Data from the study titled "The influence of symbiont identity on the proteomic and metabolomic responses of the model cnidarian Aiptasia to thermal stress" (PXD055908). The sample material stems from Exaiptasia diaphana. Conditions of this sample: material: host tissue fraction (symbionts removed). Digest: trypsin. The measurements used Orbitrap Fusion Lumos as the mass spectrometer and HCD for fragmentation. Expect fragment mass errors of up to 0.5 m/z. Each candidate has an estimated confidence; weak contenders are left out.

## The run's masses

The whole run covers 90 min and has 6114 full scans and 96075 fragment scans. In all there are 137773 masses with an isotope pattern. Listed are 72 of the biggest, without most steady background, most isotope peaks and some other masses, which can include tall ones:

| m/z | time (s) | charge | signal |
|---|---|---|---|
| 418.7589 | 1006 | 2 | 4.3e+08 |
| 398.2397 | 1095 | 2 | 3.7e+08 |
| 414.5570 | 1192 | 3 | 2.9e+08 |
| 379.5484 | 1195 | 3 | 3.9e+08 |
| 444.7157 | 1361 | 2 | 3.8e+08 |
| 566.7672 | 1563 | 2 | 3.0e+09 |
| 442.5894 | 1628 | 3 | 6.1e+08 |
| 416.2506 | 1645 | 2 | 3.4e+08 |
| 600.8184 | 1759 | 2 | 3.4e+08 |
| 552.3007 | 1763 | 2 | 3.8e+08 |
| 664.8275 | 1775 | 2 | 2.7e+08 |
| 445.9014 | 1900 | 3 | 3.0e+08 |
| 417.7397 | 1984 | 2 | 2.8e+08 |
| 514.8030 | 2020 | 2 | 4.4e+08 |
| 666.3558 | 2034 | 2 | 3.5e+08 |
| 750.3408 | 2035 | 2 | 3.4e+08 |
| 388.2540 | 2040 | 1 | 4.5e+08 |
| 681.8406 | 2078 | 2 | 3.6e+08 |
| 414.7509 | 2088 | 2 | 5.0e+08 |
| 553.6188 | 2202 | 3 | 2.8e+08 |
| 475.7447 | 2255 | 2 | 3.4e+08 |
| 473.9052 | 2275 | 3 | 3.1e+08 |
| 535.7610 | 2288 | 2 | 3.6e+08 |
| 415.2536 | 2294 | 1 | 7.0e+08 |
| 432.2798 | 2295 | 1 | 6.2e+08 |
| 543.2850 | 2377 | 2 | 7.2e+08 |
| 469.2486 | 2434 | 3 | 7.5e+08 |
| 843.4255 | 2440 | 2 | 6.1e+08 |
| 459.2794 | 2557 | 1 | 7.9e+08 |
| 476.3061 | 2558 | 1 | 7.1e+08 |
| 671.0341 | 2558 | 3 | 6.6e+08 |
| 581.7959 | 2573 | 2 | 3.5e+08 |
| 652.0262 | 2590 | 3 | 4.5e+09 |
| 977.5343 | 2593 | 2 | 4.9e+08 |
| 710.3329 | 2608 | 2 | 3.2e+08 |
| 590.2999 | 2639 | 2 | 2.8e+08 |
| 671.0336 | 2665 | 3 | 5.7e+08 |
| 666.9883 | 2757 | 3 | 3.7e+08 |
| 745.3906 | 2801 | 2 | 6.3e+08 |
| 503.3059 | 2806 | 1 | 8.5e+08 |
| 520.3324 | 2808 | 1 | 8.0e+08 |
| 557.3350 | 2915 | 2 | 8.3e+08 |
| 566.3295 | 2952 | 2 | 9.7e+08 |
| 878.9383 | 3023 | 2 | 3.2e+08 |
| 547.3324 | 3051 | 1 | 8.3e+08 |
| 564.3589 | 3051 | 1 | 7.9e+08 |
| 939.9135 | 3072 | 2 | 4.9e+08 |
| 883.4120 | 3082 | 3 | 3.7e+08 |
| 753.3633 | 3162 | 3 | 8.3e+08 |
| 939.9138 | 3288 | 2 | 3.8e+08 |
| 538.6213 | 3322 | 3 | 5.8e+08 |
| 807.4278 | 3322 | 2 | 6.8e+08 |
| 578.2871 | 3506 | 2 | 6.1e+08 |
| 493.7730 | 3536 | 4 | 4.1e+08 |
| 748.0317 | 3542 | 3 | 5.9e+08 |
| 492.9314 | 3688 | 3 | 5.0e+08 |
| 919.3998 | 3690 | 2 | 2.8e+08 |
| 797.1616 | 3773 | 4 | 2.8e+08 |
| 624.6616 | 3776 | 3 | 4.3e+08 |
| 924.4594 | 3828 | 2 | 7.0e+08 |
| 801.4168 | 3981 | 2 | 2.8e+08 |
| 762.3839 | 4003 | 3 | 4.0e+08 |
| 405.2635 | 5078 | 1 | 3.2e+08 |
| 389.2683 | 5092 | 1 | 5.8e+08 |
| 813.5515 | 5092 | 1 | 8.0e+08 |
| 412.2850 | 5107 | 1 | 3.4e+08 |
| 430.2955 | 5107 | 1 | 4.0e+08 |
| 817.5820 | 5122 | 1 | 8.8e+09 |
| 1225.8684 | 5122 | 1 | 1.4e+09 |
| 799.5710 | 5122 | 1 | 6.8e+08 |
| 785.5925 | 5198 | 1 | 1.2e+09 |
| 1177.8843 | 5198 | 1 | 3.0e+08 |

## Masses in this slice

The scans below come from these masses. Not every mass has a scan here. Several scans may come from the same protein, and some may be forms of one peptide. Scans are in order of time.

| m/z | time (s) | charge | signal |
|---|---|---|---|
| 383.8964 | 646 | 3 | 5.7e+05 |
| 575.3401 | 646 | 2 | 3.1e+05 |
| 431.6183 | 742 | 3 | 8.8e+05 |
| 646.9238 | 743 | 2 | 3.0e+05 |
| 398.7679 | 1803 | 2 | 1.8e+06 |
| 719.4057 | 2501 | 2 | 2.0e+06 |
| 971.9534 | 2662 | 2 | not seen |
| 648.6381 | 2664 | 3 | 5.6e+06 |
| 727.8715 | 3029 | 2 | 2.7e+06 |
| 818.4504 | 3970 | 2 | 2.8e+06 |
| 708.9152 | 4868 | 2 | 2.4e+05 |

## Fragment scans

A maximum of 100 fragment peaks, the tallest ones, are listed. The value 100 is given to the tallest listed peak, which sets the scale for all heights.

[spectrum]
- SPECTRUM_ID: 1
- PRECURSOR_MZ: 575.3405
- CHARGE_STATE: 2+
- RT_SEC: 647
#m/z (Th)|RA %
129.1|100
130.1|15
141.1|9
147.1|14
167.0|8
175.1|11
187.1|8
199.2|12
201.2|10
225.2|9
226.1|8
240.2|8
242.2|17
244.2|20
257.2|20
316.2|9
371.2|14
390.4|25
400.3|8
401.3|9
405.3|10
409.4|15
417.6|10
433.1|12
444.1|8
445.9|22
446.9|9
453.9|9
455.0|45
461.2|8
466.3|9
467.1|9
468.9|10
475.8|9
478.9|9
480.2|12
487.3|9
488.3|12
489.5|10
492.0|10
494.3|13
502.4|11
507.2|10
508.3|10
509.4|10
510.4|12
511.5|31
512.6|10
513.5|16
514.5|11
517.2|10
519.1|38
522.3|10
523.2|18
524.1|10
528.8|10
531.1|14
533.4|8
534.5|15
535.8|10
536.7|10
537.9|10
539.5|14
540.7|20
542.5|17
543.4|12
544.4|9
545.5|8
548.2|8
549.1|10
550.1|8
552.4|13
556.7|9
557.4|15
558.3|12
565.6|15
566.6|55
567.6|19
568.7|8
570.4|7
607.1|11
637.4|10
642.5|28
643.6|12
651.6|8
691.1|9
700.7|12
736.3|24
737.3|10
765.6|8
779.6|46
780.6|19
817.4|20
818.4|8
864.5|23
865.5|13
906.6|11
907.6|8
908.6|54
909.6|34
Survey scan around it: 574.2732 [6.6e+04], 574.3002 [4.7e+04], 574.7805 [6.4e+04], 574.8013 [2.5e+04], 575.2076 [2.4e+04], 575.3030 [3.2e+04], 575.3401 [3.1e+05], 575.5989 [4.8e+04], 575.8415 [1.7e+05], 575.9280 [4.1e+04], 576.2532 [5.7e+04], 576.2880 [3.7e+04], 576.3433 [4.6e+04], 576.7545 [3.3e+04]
Annotation: {"147.1": "y1", "244.2": "y2", "400.3": "y3", "513.5": "y4", "642.5": "y5", "779.6": "y6", "908.6": "y7", "455.0": "y7++", "519.1": "y8++", "242.2": "b2", "371.2": "b3", "637.4": "b5", "906.6": "b7", "129.1": "y1-H2O", "225.2": "b2-NH3", "566.6": "precursor-H2O++", "643.6": "y5 M+1", "780.6": "y6 M+1", "907.6": "b7 M+1", "909.6": "y7 M+1"}
Rank 1: LKEHELRPK
Assignment confidence: almost certain
Not ruled out: none close
Source protein: Hypoxia up-regulated protein 1 (A0A913X5J7)

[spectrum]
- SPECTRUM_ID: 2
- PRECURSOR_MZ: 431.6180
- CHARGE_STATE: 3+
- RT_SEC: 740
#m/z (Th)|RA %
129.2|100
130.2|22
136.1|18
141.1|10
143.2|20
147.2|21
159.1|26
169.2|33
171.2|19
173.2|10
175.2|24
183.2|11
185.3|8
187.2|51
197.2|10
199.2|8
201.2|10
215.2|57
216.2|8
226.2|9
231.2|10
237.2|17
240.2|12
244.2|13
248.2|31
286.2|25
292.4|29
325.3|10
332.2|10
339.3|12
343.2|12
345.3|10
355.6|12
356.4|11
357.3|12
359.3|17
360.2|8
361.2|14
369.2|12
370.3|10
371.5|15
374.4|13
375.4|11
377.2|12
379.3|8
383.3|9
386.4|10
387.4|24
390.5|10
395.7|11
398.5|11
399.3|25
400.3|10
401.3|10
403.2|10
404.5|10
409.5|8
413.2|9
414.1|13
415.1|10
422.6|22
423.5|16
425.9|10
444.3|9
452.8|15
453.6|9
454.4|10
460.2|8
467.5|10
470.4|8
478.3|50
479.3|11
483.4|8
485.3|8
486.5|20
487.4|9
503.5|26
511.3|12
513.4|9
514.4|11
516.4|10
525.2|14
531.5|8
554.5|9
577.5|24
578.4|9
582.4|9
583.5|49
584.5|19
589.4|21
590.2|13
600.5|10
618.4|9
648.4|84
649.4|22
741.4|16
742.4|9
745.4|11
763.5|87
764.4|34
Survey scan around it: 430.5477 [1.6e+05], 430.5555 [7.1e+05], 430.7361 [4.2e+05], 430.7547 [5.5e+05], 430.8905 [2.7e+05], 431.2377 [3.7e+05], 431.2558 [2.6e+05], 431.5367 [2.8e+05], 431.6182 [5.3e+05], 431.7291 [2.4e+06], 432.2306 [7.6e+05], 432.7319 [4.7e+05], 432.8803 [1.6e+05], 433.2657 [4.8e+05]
Annotation: {"175.2": "y1", "387.4": "y3", "486.5": "y4", "583.5": "y5", "129.2": "b2++", "386.4": "b3", "483.4": "b4", "582.4": "b5", "404.5": "b7++", "487.4": "y4 M+1", "584.5": "y5 M+1"}
Rank 1: KKEPVKPVLVR
Assignment confidence: almost certain
Not ruled out: none close
Source protein: Hypoxia up-regulated protein 1 (A0A913X5J7)

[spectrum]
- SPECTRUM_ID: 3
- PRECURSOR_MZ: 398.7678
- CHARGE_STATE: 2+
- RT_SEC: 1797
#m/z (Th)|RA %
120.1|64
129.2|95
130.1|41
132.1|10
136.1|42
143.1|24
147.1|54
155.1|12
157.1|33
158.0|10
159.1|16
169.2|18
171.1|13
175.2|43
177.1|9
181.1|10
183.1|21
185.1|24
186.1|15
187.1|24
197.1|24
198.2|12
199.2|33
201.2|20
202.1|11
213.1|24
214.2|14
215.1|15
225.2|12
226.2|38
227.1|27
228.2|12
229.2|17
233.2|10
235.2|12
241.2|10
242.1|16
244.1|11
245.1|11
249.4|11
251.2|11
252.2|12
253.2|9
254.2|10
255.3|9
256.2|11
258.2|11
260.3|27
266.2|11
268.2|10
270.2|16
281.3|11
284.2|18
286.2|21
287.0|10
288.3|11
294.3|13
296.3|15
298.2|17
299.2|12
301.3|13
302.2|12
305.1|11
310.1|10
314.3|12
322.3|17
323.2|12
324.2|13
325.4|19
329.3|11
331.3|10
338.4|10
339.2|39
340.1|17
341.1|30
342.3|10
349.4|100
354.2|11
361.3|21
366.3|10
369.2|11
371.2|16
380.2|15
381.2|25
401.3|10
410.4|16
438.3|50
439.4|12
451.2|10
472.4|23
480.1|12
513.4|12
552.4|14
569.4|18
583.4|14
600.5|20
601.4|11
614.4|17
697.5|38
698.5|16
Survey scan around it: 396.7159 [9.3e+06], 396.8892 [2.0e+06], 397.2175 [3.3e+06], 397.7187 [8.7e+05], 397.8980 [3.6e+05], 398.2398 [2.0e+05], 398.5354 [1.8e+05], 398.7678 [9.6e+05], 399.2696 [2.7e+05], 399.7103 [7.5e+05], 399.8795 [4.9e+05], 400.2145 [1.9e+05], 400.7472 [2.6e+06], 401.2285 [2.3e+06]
Annotation: {"147.1": "y1", "260.3": "y2", "472.4": "y4", "600.5": "y5", "697.5": "y6", "349.4": "y6++", "197.1": "b2", "438.3": "b4", "129.2": "y1-H2O", "169.2": "a2", "439.4": "b4 M+1", "698.5": "y6 M+1"}
Rank 1: VPQLVIK
Assignment confidence: more likely than not
Not ruled out: none close
Source protein: Hypoxia up-regulated protein 1 (A0A913X5J7), if the peptide is right

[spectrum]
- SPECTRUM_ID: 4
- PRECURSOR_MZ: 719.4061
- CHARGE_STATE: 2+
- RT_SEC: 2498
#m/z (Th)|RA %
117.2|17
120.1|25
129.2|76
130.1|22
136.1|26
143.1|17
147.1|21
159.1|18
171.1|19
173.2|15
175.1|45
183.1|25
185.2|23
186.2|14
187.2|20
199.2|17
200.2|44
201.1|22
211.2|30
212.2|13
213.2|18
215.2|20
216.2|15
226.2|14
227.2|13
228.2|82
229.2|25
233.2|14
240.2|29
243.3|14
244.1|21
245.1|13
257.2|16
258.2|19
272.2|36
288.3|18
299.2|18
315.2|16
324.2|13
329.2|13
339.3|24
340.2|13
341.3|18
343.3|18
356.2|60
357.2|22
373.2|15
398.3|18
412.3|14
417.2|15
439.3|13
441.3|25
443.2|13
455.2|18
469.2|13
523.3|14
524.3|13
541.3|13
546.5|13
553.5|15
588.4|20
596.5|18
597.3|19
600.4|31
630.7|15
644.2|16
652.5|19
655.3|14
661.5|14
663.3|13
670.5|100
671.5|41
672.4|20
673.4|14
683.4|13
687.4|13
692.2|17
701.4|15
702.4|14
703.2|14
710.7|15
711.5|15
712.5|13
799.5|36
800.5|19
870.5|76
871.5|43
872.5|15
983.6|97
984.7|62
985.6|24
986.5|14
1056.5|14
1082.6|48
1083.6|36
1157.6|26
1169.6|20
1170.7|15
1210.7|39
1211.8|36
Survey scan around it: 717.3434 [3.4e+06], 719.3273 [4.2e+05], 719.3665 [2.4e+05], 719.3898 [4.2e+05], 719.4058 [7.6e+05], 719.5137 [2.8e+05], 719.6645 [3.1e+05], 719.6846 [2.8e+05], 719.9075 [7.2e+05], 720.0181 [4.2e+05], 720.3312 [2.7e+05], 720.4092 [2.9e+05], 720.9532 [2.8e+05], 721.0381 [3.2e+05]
Annotation: {"175.1": "y1", "417.2": "y3", "670.5": "y6", "799.5": "y7", "870.5": "y8", "983.6": "y9", "1082.6": "y10", "1210.7": "y11", "228.2": "b2", "356.2": "b3", "455.2": "b4", "211.2": "b2-NH3", "339.3": "b3-NH3", "200.2": "a2", "710.7": "precursor-H2O++", "671.5": "y6 M+1", "800.5": "y7 M+1", "871.5": "y8 M+1", "984.7": "y9 M+1", "1083.6": "y10 M+1", "1211.8": "y11 M+1"}
Rank 1: VQQVLAEPGVLER
Assignment confidence: almost certain
Not ruled out: none close
Source protein: Glutathione synthetase (A0A913Y6T9)

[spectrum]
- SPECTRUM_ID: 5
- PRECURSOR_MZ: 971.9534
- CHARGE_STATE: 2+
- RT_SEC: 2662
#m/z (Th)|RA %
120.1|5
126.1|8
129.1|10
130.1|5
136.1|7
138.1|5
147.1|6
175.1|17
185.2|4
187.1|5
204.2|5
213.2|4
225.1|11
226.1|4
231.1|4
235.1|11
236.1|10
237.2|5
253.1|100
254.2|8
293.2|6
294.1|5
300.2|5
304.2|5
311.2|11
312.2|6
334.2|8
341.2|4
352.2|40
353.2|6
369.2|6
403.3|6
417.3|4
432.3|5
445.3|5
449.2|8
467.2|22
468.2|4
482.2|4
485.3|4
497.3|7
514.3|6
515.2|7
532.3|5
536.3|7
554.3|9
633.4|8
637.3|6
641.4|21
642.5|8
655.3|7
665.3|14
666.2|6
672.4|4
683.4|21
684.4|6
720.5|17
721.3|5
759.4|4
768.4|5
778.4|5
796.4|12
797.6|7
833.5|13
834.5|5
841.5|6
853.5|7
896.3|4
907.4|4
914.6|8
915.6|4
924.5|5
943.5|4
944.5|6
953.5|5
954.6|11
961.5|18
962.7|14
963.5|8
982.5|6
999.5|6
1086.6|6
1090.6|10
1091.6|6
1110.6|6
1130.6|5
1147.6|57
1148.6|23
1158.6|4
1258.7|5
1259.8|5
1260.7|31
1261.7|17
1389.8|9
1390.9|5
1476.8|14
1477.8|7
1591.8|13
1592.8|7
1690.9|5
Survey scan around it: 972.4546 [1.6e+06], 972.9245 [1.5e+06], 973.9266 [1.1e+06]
Annotation: {"175.1": "y1", "304.2": "y2", "403.3": "y3", "532.3": "y4", "633.4": "y5", "720.5": "y6", "833.5": "y7", "961.5": "y8", "1090.6": "y9", "1147.6": "y10", "1260.7": "y11", "1389.8": "y12", "1476.8": "y13", "1591.8": "y14", "1690.9": "y15", "914.6": "y16++", "253.1": "b2", "352.2": "b3", "467.2": "b4", "554.3": "b5", "683.4": "b6", "796.4": "b7", "853.5": "b8", "982.5": "b9", "1110.6": "b10", "514.3": "y4-H2O", "515.2": "y4-NH3", "943.5": "y8-H2O", "944.5": "y8-NH3", "1130.6": "y10-NH3", "235.1": "b2-H2O", "334.2": "b3-H2O", "449.2": "b4-H2O", "536.3": "b5-H2O", "665.3": "b6-H2O", "778.4": "b7-H2O", "225.1": "a2", "655.3": "a6", "768.4": "a7", "954.6": "a9", "353.2": "b3 M+1", "468.2": "b4 M+1", "666.2": "b6-H2O M+1", "684.4": "b6 M+1", "721.3": "y6 M+1", "797.6": "b7 M+1", "834.5": "y7 M+1", "1091.6": "y9 M+1", "1148.6": "y10 M+1", "1261.7": "y11 M+1", "1390.9": "y12 M+1", "1477.8": "y13 M+1", "1592.8": "y14 M+1"}
Rank 1: DHVDSELGEQLSTEVER
Assignment confidence: almost certain
Not ruled out: none close
Source protein: Hypoxia up-regulated protein 1 (A0A913X5J7)

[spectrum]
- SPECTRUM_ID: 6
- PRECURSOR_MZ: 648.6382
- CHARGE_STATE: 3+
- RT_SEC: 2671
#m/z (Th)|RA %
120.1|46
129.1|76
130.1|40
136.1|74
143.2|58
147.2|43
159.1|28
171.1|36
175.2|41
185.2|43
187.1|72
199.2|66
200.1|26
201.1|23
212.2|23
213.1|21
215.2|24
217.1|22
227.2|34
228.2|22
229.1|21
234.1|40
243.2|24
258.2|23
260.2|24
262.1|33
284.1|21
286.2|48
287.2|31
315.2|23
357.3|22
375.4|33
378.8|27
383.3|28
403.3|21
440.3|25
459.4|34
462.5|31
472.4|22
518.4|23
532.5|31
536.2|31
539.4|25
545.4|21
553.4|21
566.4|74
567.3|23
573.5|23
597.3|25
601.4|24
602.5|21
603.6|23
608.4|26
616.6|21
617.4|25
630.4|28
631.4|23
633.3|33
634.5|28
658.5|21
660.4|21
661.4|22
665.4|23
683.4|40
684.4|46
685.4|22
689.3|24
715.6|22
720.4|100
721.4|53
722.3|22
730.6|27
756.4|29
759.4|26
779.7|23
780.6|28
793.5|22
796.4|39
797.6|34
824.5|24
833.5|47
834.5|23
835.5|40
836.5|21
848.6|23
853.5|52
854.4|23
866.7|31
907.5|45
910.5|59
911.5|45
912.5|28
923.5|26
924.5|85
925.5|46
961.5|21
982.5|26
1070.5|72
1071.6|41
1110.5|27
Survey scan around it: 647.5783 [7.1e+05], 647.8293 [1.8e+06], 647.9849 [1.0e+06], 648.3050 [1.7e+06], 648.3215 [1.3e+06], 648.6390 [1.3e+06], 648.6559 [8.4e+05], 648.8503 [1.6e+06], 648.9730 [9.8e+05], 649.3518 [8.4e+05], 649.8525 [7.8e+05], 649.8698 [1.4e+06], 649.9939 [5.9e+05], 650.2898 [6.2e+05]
Annotation: {"175.2": "y1", "403.3": "y3", "532.5": "y4", "633.3": "y5", "720.4": "y6", "833.5": "y7", "961.5": "y8", "234.1": "b4++", "683.4": "b6", "853.5": "b8", "982.5": "b9", "1110.5": "b10", "665.4": "b6-H2O", "796.4": "b7 or y14++", "721.4": "y6 M+1", "834.5": "y7 M+1", "854.4": "b8 M+1"}
Rank 1: DHVDSELGEQLSTEVER isolated at M+1
Assignment confidence: almost certain
Not ruled out: none close
Source protein: Hypoxia up-regulated protein 1 (A0A913X5J7)

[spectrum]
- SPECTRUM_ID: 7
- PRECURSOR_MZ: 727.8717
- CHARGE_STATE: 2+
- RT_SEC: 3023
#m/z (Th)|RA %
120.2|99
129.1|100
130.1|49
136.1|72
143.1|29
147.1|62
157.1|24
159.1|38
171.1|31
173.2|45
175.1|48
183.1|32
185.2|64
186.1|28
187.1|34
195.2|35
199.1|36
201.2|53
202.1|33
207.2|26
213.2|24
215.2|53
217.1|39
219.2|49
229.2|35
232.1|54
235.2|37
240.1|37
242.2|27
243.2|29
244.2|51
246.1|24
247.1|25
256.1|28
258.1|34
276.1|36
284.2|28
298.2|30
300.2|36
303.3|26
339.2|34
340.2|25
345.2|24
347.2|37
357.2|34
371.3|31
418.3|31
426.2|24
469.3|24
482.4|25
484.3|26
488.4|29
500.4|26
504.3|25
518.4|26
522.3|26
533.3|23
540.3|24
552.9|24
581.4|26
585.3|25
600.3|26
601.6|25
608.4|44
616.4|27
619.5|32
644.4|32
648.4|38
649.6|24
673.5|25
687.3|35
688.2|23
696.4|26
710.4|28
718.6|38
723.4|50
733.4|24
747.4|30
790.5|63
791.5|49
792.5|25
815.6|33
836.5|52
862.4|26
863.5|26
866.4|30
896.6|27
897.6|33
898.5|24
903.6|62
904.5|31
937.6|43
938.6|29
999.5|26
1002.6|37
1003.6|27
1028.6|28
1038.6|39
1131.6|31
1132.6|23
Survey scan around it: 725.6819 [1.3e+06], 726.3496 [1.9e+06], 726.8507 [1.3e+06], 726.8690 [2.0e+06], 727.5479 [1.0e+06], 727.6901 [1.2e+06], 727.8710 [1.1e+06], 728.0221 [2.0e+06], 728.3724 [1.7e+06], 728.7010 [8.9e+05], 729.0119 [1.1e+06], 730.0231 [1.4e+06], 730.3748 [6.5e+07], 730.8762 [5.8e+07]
Annotation: {"147.1": "y1", "608.4": "y5", "723.4": "y6", "836.5": "y7", "937.6": "y8", "469.3": "y8++", "1038.6": "y9", "201.2": "b2", "518.4": "b5", "129.1": "y1-H2O", "242.2": "y2-H2O", "243.2": "y2-NH3", "504.3": "y4-NH3", "183.1": "b2-H2O", "284.2": "b3-H2O", "500.4": "b5-H2O", "173.2": "a2", "120.2": "immonium F", "938.6": "y8 M+1"}
Rank 1: ISTDTTLDSFNIK
Assignment confidence: almost certain
Not ruled out: none close
Source protein: Menorin-like domain-containing protein (A0A913YBK2)

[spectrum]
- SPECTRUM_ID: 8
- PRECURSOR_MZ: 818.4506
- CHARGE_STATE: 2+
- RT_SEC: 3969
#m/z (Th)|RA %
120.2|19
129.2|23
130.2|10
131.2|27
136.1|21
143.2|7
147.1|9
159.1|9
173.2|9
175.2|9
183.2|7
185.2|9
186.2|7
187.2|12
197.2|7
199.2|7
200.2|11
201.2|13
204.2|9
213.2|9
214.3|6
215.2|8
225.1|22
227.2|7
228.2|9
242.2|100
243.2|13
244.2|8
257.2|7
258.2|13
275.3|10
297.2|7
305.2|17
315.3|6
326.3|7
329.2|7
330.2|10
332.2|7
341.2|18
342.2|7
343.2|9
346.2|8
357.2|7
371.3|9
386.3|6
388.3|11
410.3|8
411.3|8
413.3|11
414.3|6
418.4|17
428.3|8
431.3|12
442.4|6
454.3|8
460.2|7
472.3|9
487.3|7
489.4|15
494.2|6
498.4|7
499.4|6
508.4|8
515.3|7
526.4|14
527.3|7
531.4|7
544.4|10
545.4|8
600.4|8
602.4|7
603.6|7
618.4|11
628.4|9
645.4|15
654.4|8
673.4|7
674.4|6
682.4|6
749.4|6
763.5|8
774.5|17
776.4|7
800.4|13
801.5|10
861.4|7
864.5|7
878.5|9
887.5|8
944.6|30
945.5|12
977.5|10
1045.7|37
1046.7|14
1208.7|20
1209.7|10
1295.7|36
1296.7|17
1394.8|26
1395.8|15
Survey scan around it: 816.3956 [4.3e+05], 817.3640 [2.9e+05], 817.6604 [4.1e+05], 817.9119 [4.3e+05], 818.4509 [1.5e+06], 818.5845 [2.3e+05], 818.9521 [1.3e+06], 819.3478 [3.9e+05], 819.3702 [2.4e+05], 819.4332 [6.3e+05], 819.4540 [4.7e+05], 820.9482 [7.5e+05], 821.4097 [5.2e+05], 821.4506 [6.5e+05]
Annotation: {"147.1": "y1", "204.2": "y2", "305.2": "y3", "418.4": "y4", "531.4": "y5", "645.4": "y6", "774.5": "y7", "887.5": "y8", "944.6": "y9", "1045.7": "y10", "1208.7": "y11", "1295.7": "y12", "1394.8": "y13", "242.2": "b2", "341.2": "b3", "428.3": "b4", "749.4": "b7", "129.2": "y1-H2O", "187.2": "y2-NH3", "628.4": "y6-NH3", "225.1": "b2-NH3", "410.3": "b4-H2O", "136.1": "immonium Y", "945.5": "y9 M+1", "1046.7": "y10 M+1", "1209.7": "y11 M+1", "1296.7": "y12 M+1", "1395.8": "y13 M+1"}
Rank 1: LQVSYTGLENILTGK
Assignment confidence: almost certain
Not ruled out: none close
Source protein: Hypoxia up-regulated protein 1 (A0A913X5J7)

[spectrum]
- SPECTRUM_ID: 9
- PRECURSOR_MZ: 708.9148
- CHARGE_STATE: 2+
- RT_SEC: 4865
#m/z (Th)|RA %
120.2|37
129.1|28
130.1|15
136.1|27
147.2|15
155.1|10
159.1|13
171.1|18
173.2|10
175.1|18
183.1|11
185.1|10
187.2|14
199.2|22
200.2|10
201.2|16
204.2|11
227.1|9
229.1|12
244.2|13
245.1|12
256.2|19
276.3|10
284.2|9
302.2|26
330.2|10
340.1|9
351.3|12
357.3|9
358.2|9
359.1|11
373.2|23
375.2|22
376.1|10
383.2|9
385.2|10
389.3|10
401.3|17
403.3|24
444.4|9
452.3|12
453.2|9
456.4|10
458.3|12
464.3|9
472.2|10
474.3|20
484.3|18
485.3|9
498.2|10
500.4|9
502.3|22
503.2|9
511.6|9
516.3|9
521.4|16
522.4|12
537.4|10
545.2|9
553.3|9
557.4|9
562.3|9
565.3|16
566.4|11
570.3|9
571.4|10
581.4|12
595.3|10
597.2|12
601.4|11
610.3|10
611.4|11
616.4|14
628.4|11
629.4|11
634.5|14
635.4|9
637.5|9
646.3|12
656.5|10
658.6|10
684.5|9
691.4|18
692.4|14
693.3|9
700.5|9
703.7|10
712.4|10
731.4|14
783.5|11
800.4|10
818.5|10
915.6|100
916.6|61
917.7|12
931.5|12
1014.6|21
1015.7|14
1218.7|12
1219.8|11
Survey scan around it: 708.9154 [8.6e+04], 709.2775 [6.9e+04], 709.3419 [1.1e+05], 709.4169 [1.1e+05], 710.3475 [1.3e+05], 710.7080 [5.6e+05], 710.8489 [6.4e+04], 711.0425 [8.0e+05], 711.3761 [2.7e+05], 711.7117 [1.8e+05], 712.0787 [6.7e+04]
Annotation: {"147.2": "y1", "204.2": "y2", "351.3": "y3", "464.3": "y4", "521.4": "y5", "634.5": "y6", "818.5": "y8", "915.6": "y9", "1014.6": "y10", "1218.7": "y12", "658.6": "y13++", "199.2": "b2", "256.2": "b3", "403.3": "b4", "502.3": "b5", "783.5": "b8", "187.2": "y2-NH3", "616.4": "y6-H2O", "385.2": "b4-H2O", "484.3": "b5-H2O", "171.1": "a2", "474.3": "a5", "581.4": "b6-H2O or y11++", "120.2": "immonium F", "503.2": "b5 M+1", "916.6": "y9 M+1", "1015.7": "y10 M+1", "1219.8": "y12 M+1"}
Rank 1: TPGFVPALLGLFGK
Assignment confidence: almost certain
Not ruled out: none close
Source protein: Secreted protein (A0A913YIP2)

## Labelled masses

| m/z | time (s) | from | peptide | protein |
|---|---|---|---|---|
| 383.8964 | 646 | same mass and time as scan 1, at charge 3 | LKEHELRPK | Hypoxia up-regulated protein 1 (A0A913X5J7) |
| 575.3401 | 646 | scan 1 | LKEHELRPK | Hypoxia up-regulated protein 1 (A0A913X5J7) |
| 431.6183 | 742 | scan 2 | KKEPVKPVLVR | Hypoxia up-regulated protein 1 (A0A913X5J7) |
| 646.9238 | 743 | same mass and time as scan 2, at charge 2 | KKEPVKPVLVR | Hypoxia up-regulated protein 1 (A0A913X5J7) |
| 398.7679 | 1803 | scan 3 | VPQLVIK (uncertain) | Hypoxia up-regulated protein 1 (A0A913X5J7), if the peptide is right |
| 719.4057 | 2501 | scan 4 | VQQVLAEPGVLER | Glutathione synthetase (A0A913Y6T9) |
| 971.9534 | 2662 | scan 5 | DHVDSELGEQLSTEVER | Hypoxia up-regulated protein 1 (A0A913X5J7) |
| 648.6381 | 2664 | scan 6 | DHVDSELGEQLSTEVER isolated at M+1 | Hypoxia up-regulated protein 1 (A0A913X5J7) |
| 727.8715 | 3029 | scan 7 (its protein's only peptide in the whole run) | ISTDTTLDSFNIK | Menorin-like domain-containing protein (A0A913YBK2) (rests on one peptide) |
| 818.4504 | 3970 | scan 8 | LQVSYTGLENILTGK | Hypoxia up-regulated protein 1 (A0A913X5J7) |
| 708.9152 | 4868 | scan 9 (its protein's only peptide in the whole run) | TPGFVPALLGLFGK | Secreted protein (A0A913YIP2) (rests on one peptide) |

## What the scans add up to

- Scans 1, 2, 5, 6 and 8: 4 peptides of Hypoxia up-regulated protein 1 (A0A913X5J7). These scans cover residues 491-505, 704-714, 770-786 and 830-838 of its 1037 residues. Scan 3 may belong here too.